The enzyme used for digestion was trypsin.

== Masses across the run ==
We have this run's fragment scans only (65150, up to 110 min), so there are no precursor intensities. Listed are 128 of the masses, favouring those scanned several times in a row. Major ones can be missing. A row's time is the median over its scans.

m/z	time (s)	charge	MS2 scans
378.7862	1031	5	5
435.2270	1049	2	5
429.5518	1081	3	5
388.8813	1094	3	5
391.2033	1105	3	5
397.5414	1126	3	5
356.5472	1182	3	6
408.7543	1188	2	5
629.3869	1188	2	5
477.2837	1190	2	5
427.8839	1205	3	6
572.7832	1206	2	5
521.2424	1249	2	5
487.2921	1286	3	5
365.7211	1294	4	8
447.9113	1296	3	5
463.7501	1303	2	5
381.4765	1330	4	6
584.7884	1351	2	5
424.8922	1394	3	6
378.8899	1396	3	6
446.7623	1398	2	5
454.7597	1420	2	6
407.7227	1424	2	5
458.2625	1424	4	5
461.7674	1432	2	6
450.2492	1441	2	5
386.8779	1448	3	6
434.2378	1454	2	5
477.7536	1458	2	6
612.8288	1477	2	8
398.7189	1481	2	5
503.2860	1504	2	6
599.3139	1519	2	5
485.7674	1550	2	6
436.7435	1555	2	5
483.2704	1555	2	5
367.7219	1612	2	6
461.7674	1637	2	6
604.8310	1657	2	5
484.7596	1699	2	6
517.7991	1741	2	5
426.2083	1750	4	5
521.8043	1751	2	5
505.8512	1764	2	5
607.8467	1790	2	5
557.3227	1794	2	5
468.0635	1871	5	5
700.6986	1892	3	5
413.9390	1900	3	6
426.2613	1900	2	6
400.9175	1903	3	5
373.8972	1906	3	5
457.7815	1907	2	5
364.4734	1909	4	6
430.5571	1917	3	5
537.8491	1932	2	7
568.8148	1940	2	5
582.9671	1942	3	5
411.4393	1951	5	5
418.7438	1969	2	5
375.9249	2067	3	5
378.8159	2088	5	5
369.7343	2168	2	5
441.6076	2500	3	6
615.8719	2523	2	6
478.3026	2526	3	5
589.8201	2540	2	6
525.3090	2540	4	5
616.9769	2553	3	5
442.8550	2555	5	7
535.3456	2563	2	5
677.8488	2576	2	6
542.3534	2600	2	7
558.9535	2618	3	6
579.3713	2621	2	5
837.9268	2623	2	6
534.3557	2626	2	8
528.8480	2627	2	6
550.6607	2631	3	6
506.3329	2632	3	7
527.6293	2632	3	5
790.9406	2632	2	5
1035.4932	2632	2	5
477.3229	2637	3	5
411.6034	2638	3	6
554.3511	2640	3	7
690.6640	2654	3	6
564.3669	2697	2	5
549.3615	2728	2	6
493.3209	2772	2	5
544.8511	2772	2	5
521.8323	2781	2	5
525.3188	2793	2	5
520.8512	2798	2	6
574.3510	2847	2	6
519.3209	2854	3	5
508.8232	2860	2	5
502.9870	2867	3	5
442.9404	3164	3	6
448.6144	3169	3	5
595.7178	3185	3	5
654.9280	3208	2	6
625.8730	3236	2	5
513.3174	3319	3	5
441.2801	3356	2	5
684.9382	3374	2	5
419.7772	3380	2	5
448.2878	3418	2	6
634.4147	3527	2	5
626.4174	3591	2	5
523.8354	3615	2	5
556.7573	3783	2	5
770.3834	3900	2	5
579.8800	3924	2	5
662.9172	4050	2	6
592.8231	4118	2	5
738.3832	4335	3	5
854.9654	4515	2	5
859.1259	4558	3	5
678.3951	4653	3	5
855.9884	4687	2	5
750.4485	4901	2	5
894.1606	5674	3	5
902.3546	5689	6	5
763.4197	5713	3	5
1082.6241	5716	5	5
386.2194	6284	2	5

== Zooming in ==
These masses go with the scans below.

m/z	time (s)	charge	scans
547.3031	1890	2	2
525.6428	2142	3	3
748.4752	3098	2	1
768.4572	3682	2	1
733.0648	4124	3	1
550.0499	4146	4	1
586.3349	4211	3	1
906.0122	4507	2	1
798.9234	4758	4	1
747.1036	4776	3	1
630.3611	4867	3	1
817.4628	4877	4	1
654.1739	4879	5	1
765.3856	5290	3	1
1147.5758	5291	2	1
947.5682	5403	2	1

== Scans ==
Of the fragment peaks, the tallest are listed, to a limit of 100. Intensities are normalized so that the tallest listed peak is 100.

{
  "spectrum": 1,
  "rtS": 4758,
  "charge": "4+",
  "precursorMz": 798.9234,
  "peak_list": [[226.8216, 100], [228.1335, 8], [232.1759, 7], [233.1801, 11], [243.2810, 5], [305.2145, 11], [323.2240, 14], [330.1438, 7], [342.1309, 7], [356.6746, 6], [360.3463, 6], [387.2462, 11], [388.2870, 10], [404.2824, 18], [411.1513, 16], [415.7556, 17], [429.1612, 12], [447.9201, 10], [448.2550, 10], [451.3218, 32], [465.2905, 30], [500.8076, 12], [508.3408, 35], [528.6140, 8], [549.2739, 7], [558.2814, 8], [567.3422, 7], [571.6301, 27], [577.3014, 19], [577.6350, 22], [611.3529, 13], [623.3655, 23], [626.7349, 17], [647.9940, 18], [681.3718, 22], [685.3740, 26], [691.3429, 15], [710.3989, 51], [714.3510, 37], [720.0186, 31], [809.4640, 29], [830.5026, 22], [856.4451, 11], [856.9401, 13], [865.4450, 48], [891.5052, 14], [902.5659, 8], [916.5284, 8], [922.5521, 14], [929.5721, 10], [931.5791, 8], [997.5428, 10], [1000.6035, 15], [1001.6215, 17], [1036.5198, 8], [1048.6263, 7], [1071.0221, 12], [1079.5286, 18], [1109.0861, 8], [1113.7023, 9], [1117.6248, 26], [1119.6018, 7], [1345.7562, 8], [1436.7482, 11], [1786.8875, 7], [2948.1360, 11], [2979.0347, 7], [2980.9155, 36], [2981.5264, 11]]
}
Best hit: [TMTpro]-RPNLFNWHMTQPDESILVSDGK[TMTpro]
Confidence: highly likely
Annotation: 451.3218: y1 | 508.3408: y2 | 623.3655: y3 | 710.3989: y4 | 809.4640: y5 | 922.5521: y6 | 685.3740: b8²⁺ | 865.4450: b11²⁺ | 577.3014: b11³⁺ | 647.9940: b13³⁺ | 1079.5286: b15²⁺ | 720.0186: b15³⁺ | 856.4451: b11-H2O²⁺ | 856.9401: b11-NH3²⁺ | 342.1309: int PDE | 429.1612: int PDES | 305.2145: whole tag | 577.6350: b11³⁺+i

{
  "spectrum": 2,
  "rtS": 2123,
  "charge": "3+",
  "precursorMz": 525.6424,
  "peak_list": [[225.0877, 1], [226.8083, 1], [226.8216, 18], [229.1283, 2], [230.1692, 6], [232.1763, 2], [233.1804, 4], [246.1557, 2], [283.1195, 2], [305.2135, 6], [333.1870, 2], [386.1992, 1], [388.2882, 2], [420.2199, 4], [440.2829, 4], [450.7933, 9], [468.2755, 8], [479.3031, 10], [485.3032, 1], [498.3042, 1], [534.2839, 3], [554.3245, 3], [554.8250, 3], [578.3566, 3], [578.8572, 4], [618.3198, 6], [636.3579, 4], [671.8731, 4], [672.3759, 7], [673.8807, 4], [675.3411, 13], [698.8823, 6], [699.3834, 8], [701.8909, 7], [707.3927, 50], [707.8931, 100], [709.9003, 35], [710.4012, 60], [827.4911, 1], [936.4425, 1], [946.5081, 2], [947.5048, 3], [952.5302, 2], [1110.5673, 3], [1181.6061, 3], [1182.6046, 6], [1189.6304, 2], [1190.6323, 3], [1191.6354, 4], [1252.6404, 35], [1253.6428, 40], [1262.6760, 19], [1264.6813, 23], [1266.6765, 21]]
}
Best hit: [TMTpro]-YK[TMTpro]GPTSSAR
Confidence: highly likely
Annotation: 246.1557: y2 | 333.1870: y3 | 420.2199: y4 | 618.3198: y6 | 675.3411: y7 | 554.3245: y8²⁺ | 468.2755: b1 | 450.7933: b2²⁺ | 479.3031: b3²⁺ | 578.3566: b5²⁺ | 229.1283: y2-NH3 | 440.2829: a1 | 305.2135: whole tag | 554.8250: y8²⁺+i | 578.8572: b5²⁺+i

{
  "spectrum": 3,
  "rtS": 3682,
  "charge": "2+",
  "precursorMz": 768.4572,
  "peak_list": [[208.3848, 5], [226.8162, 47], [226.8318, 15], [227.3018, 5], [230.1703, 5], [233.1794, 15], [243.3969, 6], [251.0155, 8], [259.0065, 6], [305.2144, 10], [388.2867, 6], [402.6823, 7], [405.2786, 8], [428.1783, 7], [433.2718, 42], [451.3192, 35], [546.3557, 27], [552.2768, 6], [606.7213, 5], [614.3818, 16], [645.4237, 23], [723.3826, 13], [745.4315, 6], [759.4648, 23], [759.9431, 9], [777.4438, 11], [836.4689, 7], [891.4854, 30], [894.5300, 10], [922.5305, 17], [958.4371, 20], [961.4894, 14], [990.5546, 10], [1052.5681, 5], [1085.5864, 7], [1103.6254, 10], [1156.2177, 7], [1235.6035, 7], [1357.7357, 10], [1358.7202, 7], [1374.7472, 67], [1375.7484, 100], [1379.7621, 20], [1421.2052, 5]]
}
Best hit: [TMTpro]-QLVNYYK[TMTpro]
Confidence: almost certain
Annotation: 451.3192: y1 | 614.3818: y2 | 777.4438: y3 | 891.4854: y4 | 990.5546: y5 | 433.2718: b1 | 546.3557: b2 | 645.4237: b3 | 759.4648: b4 | 922.5305: b5 | 1085.5864: b6 | 405.2786: a1 | 894.5300: a5 | 759.9431: parent-NH3²⁺ | 305.2144: whole tag

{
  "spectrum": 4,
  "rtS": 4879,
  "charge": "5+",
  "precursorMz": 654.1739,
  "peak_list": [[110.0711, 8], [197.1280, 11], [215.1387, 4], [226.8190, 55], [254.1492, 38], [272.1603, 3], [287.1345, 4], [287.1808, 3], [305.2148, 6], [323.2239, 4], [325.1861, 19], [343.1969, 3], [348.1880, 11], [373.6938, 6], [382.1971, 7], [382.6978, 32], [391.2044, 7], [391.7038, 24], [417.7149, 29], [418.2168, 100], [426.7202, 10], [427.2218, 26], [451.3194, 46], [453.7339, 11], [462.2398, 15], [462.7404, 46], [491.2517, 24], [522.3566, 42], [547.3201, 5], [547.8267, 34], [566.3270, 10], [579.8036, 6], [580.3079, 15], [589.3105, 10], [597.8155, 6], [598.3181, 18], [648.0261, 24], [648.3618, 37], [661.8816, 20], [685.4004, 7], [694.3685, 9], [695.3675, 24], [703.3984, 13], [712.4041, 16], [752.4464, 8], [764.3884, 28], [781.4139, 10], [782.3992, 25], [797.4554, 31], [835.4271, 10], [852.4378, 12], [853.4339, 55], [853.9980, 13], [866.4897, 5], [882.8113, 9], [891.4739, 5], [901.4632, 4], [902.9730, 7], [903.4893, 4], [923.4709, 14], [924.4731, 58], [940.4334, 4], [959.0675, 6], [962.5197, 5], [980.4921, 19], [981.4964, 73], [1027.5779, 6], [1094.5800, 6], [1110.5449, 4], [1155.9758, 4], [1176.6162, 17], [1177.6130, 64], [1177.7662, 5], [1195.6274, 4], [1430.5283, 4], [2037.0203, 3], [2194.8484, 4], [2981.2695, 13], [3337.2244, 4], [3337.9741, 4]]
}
Best hit: [TMTpro]-ANGK[TMTpro]DIDTIGIPIHWGYEGVAK[TMTpro]
Confidence: almost certain
Annotation: 451.3194: y1 | 522.3566: y2 | 1027.5779: y7 | 547.3201: b3 | 547.8267: b5²⁺ | 661.8816: b7²⁺ | 712.4041: b8²⁺ | 797.4554: b10²⁺ | 853.9980: b11²⁺ | 959.0675: b13²⁺ | 685.4004: b14³⁺ | 882.8113: b19³⁺ | 703.3984: b8-H2O²⁺ | 110.0711: imm(H) | 305.2148: whole tag

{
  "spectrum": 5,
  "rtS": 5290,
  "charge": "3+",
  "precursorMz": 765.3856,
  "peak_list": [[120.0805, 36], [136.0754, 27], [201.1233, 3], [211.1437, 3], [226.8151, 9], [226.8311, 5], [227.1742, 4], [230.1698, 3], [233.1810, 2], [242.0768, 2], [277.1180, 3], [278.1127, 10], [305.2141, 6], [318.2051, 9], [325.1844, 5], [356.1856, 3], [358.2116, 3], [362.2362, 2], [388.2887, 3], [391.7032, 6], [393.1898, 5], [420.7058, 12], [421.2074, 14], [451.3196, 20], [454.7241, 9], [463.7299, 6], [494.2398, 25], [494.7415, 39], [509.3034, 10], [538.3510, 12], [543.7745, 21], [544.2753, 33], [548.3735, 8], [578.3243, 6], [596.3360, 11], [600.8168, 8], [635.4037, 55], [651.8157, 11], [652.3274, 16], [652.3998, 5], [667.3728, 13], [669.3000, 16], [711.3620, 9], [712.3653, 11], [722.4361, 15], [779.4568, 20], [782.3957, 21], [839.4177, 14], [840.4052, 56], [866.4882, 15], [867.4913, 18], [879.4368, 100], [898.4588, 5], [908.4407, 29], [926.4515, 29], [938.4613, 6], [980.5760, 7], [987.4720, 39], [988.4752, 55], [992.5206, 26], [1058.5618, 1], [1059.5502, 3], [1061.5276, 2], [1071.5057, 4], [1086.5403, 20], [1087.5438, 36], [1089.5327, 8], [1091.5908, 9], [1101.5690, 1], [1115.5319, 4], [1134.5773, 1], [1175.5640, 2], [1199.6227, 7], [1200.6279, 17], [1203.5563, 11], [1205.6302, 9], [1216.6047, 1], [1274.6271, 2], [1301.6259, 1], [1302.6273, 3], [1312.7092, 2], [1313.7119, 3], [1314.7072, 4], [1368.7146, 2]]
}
Best hit: [TMTpro]-GFSADGSYNVIPIFEMSR
Confidence: almost certain
Annotation: 393.1898: y3 | 669.3000: y5 | 879.4368: y7 | 992.5206: y8 | 1091.5908: y9 | 1205.6302: y10 | 362.2362: b1 | 509.3034: b2 | 596.3360: b3 | 667.3728: b4 | 782.3957: b5 | 839.4177: b6 | 926.4515: b7 | 1203.5563: b9 | 1302.6273: b10 | 578.3243: b3-H2O | 908.4407: b7-H2O | 1071.5057: b8-H2O | 898.4588: a7 | 1175.5640: a9 | 1274.6271: a10 | 358.2116: int PIF | 120.0805: imm(F) | 136.0754: imm(Y) | 305.2141: whole tag
Likely also present: [TMTpro]-YGGEEFVLLLSGSPSK[TMTpro]/3 at m/z 764.43, with 451.3196: y1 | 538.3510: y2 | 635.4037: y3 | 711.3620: b4 | 722.4361: y4 | 779.4568: y5 | 840.4052: b5 | 866.4882: y6 | 987.4720: b6 | 1086.5403: b7 | 1199.6227: b8 | 1312.7092: b9

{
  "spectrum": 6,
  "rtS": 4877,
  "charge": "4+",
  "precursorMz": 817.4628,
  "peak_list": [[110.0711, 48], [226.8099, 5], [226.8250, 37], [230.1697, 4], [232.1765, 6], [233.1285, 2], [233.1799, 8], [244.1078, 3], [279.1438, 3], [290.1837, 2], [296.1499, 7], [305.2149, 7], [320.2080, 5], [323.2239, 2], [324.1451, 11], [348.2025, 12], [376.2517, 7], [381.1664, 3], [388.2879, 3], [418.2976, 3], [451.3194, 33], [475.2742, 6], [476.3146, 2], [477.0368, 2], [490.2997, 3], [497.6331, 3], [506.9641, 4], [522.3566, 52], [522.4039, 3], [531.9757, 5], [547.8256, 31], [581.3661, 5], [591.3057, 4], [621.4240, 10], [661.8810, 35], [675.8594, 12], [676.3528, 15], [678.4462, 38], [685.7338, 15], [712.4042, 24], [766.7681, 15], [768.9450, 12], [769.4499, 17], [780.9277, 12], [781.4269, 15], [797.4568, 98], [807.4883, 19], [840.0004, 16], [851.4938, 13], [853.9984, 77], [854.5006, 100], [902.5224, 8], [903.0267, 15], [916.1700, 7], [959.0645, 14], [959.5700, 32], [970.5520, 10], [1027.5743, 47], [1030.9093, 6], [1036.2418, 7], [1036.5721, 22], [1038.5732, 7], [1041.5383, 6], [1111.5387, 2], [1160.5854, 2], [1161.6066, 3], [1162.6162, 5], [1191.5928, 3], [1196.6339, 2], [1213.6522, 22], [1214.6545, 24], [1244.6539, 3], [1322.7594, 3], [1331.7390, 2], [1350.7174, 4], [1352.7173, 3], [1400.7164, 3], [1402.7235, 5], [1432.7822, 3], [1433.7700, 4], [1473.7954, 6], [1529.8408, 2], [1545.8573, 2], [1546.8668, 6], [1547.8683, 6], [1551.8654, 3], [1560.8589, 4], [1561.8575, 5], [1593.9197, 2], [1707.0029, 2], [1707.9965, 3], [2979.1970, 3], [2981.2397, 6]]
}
The same neutral mass as scan 4, in a different charge state and at about the same time. Recurring here: scan 4's b7²⁺, b8²⁺, b10²⁺, b11²⁺, b13²⁺, y1, y2 and y7.
Best hit: [TMTpro]-ANGK[TMTpro]DIDTIGIPIHWGYEGVAK[TMTpro]
Confidence: almost certain
Annotation: 451.3194: y1 | 522.3566: y2 | 621.4240: y3 | 678.4462: y4 | 807.4883: y5 | 970.5520: y6 | 1027.5743: y7 | 1213.6522: y8 | 1350.7174: y9 | 675.8594: y9²⁺ | 1560.8589: y11 | 780.9277: y11²⁺ | 376.2517: b1 | 547.8256: b5²⁺ | 1322.7594: b7 | 661.8810: b7²⁺ | 712.4042: b8²⁺ | 768.9450: b9²⁺ | 1593.9197: b10 | 797.4568: b10²⁺ | 1707.0029: b11 | 853.9984: b11²⁺ | 902.5224: b12²⁺ | 959.0645: b13²⁺ | 1196.6339: y8-NH3 | 244.1078: int WG | 296.1499: int HW-CO | 324.1451: int HW | 348.2025: int PIH | 381.1664: int HWG | 591.3057: int PIHWG | 110.0711: imm(H) | 305.2149: whole tag | 769.4499: b9²⁺+i | 781.4269: y11²⁺+i | 854.5006: b11²⁺+i | 903.0267: b12²⁺+i | 959.5700: b13²⁺+i | 1214.6545: y8+i | 1561.8575: y11+i | 1707.9965: b11+i

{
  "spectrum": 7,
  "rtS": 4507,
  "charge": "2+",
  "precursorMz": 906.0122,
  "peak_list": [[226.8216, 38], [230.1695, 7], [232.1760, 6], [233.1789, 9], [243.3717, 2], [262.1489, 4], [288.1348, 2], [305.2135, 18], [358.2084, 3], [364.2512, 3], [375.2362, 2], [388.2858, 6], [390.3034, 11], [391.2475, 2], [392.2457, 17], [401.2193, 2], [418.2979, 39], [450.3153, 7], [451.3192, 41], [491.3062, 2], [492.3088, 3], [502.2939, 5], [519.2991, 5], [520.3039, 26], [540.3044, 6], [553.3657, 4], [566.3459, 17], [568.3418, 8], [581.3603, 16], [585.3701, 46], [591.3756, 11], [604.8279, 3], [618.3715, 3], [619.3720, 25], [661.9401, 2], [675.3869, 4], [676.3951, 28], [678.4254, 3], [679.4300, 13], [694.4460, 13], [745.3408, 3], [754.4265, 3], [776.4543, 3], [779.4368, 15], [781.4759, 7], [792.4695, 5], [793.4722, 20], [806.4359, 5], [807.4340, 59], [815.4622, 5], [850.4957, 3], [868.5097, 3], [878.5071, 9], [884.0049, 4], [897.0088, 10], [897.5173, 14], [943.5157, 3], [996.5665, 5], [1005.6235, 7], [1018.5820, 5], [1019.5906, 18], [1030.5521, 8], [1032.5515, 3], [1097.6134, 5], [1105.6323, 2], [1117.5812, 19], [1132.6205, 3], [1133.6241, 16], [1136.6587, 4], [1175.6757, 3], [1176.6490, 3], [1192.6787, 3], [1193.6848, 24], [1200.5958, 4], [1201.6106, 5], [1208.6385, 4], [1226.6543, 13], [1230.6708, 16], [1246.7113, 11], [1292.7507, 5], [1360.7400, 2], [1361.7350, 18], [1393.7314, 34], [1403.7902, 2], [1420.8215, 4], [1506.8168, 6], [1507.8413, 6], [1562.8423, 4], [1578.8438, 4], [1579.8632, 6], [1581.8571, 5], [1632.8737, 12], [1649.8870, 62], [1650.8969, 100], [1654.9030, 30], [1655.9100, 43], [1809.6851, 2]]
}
Best hit: [TMTpro]-LYLSSQTEPLLSR
Confidence: almost certain
Annotation: 262.1489: y2 | 375.2362: y3 | 585.3701: y5 | 815.4622: y7 | 943.5157: y8 | 1030.5521: y9 | 1117.5812: y10 | 1230.6708: y11 | 1393.7314: y12 | 418.2979: b1 | 581.3603: b2 | 694.4460: b3 | 781.4759: b4 | 868.5097: b5 | 996.5665: b6 | 1097.6134: b7 | 1226.6543: b8 | 358.2084: y3-NH3 | 568.3418: y5-NH3 | 850.4957: b5-H2O | 1208.6385: b8-H2O | 390.3034: a1 | 553.3657: a2 | 897.0088: parent-H2O²⁺ | 305.2135: whole tag | 897.5173: parent-H2O²⁺+i

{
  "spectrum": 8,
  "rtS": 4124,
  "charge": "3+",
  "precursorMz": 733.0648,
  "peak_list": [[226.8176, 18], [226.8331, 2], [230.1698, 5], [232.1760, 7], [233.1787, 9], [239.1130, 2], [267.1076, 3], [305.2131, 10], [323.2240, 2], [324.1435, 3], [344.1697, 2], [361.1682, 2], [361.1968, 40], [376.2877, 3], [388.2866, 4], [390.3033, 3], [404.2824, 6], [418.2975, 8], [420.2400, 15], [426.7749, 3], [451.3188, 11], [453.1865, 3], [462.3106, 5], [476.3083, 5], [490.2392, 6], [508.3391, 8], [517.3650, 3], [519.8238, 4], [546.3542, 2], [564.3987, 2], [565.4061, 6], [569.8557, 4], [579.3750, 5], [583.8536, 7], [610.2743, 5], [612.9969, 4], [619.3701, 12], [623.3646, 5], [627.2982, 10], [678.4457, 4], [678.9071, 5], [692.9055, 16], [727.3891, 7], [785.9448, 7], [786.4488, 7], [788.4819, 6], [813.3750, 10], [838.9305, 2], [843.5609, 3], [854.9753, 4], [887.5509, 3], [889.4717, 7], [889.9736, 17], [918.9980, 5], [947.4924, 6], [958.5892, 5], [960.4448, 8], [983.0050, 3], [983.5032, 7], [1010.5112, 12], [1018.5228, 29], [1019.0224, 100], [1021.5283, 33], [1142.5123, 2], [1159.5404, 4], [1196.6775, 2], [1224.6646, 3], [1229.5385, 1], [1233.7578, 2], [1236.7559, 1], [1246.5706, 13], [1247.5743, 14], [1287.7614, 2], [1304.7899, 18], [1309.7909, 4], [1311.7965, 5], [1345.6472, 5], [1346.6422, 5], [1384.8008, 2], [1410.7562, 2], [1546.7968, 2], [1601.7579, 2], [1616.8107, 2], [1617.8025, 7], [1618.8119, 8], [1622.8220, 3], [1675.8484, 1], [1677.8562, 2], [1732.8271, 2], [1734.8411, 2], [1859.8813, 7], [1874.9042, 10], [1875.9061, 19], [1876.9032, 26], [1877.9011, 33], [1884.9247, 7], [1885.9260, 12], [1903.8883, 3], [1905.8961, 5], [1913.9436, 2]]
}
Best hit: [TMTpro]-DK[TMTpro]VSQAFWHEWR
Confidence: almost certain
Annotation: 361.1968: y2 | 490.2392: y3 | 627.2982: y4 | 813.3750: y5 | 960.4448: y6 | 1159.5404: y8 | 1246.5706: y9 | 1345.6472: y10 | 889.4717: y11²⁺ | 420.2400: b1 | 426.7749: b2²⁺ | 476.3083: b3²⁺ | 519.8238: b4²⁺ | 583.8536: b5²⁺ | 619.3701: b6²⁺ | 1384.8008: b7 | 692.9055: b7²⁺ | 785.9448: b8²⁺ | 918.9980: b10²⁺ | 344.1697: y2-NH3 | 610.2743: y4-NH3 | 1142.5123: y8-NH3 | 1229.5385: y9-NH3 | 727.3891: parent-NH3³⁺ | 453.1865: int WHE | 305.2131: whole tag | 786.4488: b8²⁺+i | 1247.5743: y9+i | 1346.6422: y10+i

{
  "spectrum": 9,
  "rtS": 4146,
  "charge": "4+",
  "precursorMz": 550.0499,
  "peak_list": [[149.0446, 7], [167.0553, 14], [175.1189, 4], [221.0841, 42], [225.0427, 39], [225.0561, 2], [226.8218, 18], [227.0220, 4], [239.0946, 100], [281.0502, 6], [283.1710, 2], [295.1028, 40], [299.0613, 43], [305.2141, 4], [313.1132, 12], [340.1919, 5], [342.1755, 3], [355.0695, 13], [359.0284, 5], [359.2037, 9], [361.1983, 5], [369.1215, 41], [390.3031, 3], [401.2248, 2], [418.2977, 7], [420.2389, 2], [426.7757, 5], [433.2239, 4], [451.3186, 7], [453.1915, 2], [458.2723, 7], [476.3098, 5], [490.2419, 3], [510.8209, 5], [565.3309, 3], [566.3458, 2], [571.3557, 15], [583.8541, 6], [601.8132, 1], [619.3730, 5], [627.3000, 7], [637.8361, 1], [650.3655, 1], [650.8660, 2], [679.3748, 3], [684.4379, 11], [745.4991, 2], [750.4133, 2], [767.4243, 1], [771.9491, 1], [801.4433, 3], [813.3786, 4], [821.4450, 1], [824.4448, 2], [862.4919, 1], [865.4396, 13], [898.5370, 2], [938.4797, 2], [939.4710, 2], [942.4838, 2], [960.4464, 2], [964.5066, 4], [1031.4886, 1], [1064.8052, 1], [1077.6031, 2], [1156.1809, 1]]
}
Same neutral mass as scan 8, at another charge and at about the same time. Recurring here: that scan's b3²⁺, b5²⁺, b6²⁺, y2, y3, y4, y5 and y6.
Best hit: [TMTpro]-DK[TMTpro]VSQAFWHEWR
Confidence: highly likely
Annotation: 175.1189: y1 | 361.1983: y2 | 490.2419: y3 | 627.3000: y4 | 813.3786: y5 | 960.4464: y6 | 1031.4886: y7 | 420.2389: b1 | 426.7757: b2²⁺ | 476.3098: b3²⁺ | 583.8541: b5²⁺ | 619.3730: b6²⁺ | 510.8209: b4-H2O²⁺ | 305.2141: whole tag
Likely also present: [TMTpro]-IM[Oxidation]GGADVILVPSR/3 at m/z 549.99, with 359.2037: y3 | 458.2723: y4 | 565.3309: b2 | 571.3557: y5 | 679.3748: b4 | 684.4379: y6 | 750.4133: b5 | 865.4396: b6 | 898.5370: y8 | 964.5066: b7

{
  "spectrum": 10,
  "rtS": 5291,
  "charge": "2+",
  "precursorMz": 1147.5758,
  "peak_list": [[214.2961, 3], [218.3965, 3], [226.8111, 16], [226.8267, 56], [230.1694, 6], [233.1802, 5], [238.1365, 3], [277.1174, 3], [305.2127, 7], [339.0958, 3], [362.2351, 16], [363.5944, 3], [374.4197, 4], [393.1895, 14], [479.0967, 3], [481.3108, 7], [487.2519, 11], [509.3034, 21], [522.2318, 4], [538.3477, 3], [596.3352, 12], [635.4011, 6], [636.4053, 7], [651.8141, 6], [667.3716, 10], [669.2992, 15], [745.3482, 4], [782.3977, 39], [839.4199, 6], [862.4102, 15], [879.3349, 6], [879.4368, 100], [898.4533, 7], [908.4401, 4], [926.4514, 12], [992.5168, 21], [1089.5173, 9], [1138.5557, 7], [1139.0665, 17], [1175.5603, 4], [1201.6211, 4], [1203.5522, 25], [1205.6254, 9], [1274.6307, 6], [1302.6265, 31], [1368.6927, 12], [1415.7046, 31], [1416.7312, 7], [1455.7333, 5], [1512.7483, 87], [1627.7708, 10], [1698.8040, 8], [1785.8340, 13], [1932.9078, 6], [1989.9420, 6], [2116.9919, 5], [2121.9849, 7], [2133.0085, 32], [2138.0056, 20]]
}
Same neutral mass as scan 5, in a different charge state and at about the same time. Recurring here: that scan's b7, b9, b10, y3, y5, y7, y8 and y10.
Best hit: [TMTpro]-GFSADGSYNVIPIFEMSR
Confidence: almost certain
Annotation: 393.1895: y3 | 522.2318: y4 | 669.2992: y5 | 879.4368: y7 | 992.5168: y8 | 1205.6254: y10 | 1368.6927: y11 | 1455.7333: y12 | 1627.7708: y14 | 1698.8040: y15 | 1785.8340: y16 | 1932.9078: y17 | 362.2351: b1 | 509.3034: b2 | 596.3352: b3 | 667.3716: b4 | 782.3977: b5 | 839.4199: b6 | 926.4514: b7 | 1089.5173: b8 | 1203.5522: b9 | 1302.6265: b10 | 1415.7046: b11 | 1512.7483: b12 | 862.4102: y7-NH3 | 908.4401: b7-H2O | 481.3108: a2 | 898.4533: a7 | 1175.5603: a9 | 1274.6307: a10 | 1138.5557: parent-H2O²⁺ | 1139.0665: parent-NH3²⁺ | 277.1174: int FE | 487.2519: int PIFE | 305.2127: whole tag

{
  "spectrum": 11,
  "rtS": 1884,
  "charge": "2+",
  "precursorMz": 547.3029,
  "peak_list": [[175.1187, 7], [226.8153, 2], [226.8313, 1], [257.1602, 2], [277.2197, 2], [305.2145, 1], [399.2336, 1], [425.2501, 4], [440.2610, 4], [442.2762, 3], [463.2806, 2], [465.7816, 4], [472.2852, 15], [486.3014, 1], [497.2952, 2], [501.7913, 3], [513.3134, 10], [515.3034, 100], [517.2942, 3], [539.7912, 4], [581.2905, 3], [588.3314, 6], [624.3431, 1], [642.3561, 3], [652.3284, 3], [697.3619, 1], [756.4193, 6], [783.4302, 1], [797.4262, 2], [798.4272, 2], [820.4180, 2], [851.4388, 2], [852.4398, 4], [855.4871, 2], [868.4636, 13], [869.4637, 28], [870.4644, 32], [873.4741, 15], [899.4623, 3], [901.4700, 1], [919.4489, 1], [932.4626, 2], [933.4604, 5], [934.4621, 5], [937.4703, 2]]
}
Best hit: [TMTpro]-M[Oxidation]EAPAVR
Confidence: highly likely
Annotation: 175.1187: y1 | 442.2762: y4 | 513.3134: y5 | 257.1602: y5²⁺ | 642.3561: y6 | 581.2905: b2 | 652.3284: b3 | 820.4180: b5 | 425.2501: y4-NH3 | 517.2942: b2-CH4SO | 588.3314: b3-CH4SO | 756.4193: b5-CH4SO | 855.4871: b6-CH4SO | 901.4700: b6-H2O | 515.3034: parent-CH4SO²⁺ | 305.2145: whole tag

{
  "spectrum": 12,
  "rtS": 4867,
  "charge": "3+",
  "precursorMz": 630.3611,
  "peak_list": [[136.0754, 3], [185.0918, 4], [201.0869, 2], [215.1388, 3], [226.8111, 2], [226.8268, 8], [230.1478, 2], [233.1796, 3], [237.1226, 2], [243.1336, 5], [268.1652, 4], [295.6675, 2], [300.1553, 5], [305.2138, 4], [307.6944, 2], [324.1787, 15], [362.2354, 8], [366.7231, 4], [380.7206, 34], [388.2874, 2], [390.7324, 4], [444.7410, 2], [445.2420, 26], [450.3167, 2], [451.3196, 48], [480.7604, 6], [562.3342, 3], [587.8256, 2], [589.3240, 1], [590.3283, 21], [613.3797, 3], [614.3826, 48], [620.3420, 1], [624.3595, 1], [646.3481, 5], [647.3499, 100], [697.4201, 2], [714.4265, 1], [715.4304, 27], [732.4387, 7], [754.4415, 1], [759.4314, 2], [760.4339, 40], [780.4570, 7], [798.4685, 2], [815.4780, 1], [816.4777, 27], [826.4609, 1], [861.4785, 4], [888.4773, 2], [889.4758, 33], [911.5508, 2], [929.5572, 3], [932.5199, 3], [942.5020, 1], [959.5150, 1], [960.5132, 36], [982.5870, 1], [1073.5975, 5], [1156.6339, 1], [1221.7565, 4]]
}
Best hit: [TMTpro]-GPMGLEALTTYK[TMTpro]
Confidence: almost certain
Annotation: 451.3196: y1 | 614.3826: y2 | 307.6944: y2²⁺ | 715.4304: y3 | 816.4777: y4 | 929.5572: y5 | 362.2354: b1 | 590.3283: b3 | 647.3499: b4 | 760.4339: b5 | 889.4758: b6 | 960.5132: b7 | 1073.5975: b8 | 697.4201: y3-H2O | 798.4685: y4-H2O | 911.5508: y5-H2O | 982.5870: y6-H2O | 942.5020: b7-H2O | 1156.6339: b9-H2O | 562.3342: a3 | 732.4387: a5 | 861.4785: a6 | 932.5199: a7 | 624.3595: parent-H2O³⁺ | 201.0869: int EA | 215.1388: int LT | 243.1336: int LE | 300.1553: int GLE | 136.0754: imm(Y) | 305.2138: whole tag

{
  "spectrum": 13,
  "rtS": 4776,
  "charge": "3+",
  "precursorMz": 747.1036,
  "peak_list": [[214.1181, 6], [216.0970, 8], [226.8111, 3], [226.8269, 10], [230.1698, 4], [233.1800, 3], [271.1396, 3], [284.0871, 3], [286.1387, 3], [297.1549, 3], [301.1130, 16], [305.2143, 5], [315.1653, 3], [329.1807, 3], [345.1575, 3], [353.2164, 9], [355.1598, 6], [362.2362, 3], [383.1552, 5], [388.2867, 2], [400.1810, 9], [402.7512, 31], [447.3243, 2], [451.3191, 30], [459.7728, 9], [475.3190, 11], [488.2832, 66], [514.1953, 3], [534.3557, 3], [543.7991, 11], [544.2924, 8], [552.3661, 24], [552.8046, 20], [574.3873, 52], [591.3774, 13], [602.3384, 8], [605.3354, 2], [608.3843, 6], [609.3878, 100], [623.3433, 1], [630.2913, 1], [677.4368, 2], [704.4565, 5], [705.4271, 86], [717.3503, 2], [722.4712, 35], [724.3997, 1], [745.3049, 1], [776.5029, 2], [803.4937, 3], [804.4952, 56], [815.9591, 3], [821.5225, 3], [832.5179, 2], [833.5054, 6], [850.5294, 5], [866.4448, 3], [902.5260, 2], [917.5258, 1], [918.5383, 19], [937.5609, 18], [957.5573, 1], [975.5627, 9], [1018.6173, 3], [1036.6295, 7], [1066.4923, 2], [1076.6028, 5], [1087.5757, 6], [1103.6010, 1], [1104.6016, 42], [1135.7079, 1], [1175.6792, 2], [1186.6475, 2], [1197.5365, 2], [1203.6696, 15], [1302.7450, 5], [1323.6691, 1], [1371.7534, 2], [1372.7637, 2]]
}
Best hit: [TMTpro]-GLVMVNGEVVSQLGTK[TMTpro]
Confidence: almost certain
Annotation: 451.3191: y1 | 552.3661: y2 | 609.3878: y3 | 722.4712: y4 | 850.5294: y5 | 937.5609: y6 | 1036.6295: y7 | 1135.7079: y8 | 362.2362: b1 | 475.3190: b2 | 574.3873: b3 | 705.4271: b4 | 804.4952: b5 | 918.5383: b6 | 975.5627: b7 | 1104.6016: b8 | 1203.6696: b9 | 1302.7450: b10 | 534.3557: y2-H2O | 591.3774: y3-H2O | 704.4565: y4-H2O | 832.5179: y5-H2O | 833.5054: y5-NH3 | 1018.6173: y7-H2O | 957.5573: b7-H2O | 1087.5757: b8-NH3 | 1186.6475: b9-NH3 | 1371.7534: b11-H2O | 447.3243: a2 | 677.4368: a4 | 776.5029: a5 | 1076.6028: a8 | 1175.6792: a9 | 214.1181: int VN | 216.0970: int SQ | 271.1396: int VNG | 286.1387: int GEV | 297.1549: int VSQ-H2O | 301.1130: int NGE | 315.1653: int VSQ | 329.1807: int SQL | 345.1575: int MVN | 400.1810: int VNGE | 305.2143: whole tag | 1372.7637: b11-H2O+i

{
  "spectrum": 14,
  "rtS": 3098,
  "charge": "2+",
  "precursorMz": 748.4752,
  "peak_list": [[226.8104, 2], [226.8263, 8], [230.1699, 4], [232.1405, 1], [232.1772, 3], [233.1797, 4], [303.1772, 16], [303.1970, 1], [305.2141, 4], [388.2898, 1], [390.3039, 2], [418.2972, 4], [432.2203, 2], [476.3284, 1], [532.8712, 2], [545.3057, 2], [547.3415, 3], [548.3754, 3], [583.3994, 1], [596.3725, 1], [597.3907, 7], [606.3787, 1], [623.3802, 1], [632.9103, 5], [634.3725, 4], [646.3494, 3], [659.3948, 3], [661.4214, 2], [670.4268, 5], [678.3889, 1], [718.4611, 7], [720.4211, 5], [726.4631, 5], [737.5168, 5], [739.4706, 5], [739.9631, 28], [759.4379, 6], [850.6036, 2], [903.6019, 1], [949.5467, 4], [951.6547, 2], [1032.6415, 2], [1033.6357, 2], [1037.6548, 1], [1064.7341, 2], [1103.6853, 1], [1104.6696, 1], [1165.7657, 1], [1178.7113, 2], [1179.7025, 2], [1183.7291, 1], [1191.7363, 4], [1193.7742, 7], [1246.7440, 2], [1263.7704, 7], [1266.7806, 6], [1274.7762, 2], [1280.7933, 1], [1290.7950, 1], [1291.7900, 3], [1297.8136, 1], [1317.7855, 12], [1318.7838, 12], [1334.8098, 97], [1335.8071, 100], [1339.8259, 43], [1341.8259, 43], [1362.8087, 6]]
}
Best hit: [TMTpro]-K[TMTpro]LTLEAGR
Confidence: almost certain
Annotation: 232.1405: y2 | 303.1772: y3 | 432.2203: y4 | 545.3057: y5 | 646.3494: y6 | 759.4379: y7 | 737.5168: b1 | 850.6036: b2 | 951.6547: b3 | 1064.7341: b4 | 532.8712: b4²⁺ | 1193.7742: b5 | 597.3907: b5²⁺ | 632.9103: b6²⁺ | 661.4214: b7²⁺ | 739.4706: parent-H2O²⁺ | 739.9631: parent-NH3²⁺ | 305.2141: whole tag

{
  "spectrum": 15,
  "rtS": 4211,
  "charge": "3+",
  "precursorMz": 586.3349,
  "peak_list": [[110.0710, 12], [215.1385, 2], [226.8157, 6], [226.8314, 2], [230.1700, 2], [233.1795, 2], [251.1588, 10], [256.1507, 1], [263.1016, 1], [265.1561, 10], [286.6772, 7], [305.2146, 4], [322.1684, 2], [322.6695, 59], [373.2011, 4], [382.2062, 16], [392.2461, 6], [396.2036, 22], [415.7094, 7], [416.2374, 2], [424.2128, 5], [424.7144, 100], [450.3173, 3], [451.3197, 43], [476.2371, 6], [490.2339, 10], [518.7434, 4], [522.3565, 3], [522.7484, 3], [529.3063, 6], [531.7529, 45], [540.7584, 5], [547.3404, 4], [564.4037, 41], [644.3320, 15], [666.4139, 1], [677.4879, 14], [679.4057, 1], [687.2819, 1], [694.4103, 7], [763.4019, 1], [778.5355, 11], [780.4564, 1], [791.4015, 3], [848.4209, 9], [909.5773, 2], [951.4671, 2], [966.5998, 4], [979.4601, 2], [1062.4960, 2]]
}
Best hit: [TMTpro]-SHDFGMTLLK[TMTpro]
Confidence: almost certain
Annotation: 451.3197: y1 | 564.4037: y2 | 677.4879: y3 | 778.5355: y4 | 909.5773: y5 | 966.5998: y6 | 392.2461: b1 | 529.3063: b2 | 265.1561: b2²⁺ | 644.3320: b3 | 322.6695: b3²⁺ | 791.4015: b4 | 396.2036: b4²⁺ | 848.4209: b5 | 424.7144: b5²⁺ | 979.4601: b6 | 490.2339: b6²⁺ | 540.7584: b7²⁺ | 256.1507: b2-H2O²⁺ | 415.7094: b5-H2O²⁺ | 1062.4960: b7-H2O | 531.7529: b7-H2O²⁺ | 763.4019: a4 | 951.4671: a6 | 215.1385: int TL | 263.1016: int DF | 110.0710: imm(H) | 305.2146: whole tag

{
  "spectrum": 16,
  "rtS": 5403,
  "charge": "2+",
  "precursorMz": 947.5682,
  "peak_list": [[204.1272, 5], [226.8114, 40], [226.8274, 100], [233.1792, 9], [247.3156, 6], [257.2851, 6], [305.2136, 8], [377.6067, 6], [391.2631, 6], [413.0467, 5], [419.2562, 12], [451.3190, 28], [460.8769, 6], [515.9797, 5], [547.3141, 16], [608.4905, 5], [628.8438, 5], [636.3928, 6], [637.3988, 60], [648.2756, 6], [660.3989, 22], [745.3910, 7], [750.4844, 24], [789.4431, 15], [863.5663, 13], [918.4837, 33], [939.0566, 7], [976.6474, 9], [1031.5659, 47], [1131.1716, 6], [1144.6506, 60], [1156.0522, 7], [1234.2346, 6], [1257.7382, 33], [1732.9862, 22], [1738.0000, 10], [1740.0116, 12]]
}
Best hit: [TMTpro]-NQLEELLIWK[TMTpro]
Confidence: almost certain
Annotation: 451.3190: y1 | 637.3988: y2 | 750.4844: y3 | 863.5663: y4 | 976.6474: y5 | 419.2562: b1 | 547.3141: b2 | 660.3989: b3 | 789.4431: b4 | 918.4837: b5 | 1031.5659: b6 | 1144.6506: b7 | 1257.7382: b8 | 391.2631: a1 | 939.0566: parent-NH3²⁺ | 305.2136: whole tag

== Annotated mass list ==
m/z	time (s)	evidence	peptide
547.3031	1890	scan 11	[TMTpro]-M[Oxidation]EAPAVR
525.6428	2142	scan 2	[TMTpro]-YK[TMTpro]GPTSSAR
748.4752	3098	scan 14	[TMTpro]-K[TMTpro]LTLEAGR
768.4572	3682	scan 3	[TMTpro]-QLVNYYK[TMTpro]
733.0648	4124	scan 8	[TMTpro]-DK[TMTpro]VSQAFWHEWR
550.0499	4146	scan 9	[TMTpro]-DK[TMTpro]VSQAFWHEWR
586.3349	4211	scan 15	[TMTpro]-SHDFGMTLLK[TMTpro]
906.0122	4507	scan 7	[TMTpro]-LYLSSQTEPLLSR
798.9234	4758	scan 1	[TMTpro]-RPNLFNWHMTQPDESILVSDGK[TMTpro]
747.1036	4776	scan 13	[TMTpro]-GLVMVNGEVVSQLGTK[TMTpro]
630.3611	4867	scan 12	[TMTpro]-GPMGLEALTTYK[TMTpro]
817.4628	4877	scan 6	[TMTpro]-ANGK[TMTpro]DIDTIGIPIHWGYEGVAK[TMTpro]
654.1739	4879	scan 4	[TMTpro]-ANGK[TMTpro]DIDTIGIPIHWGYEGVAK[TMTpro]
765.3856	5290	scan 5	[TMTpro]-GFSADGSYNVIPIFEMSR
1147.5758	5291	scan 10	[TMTpro]-GFSADGSYNVIPIFEMSR
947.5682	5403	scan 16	[TMTpro]-NQLEELLIWK[TMTpro]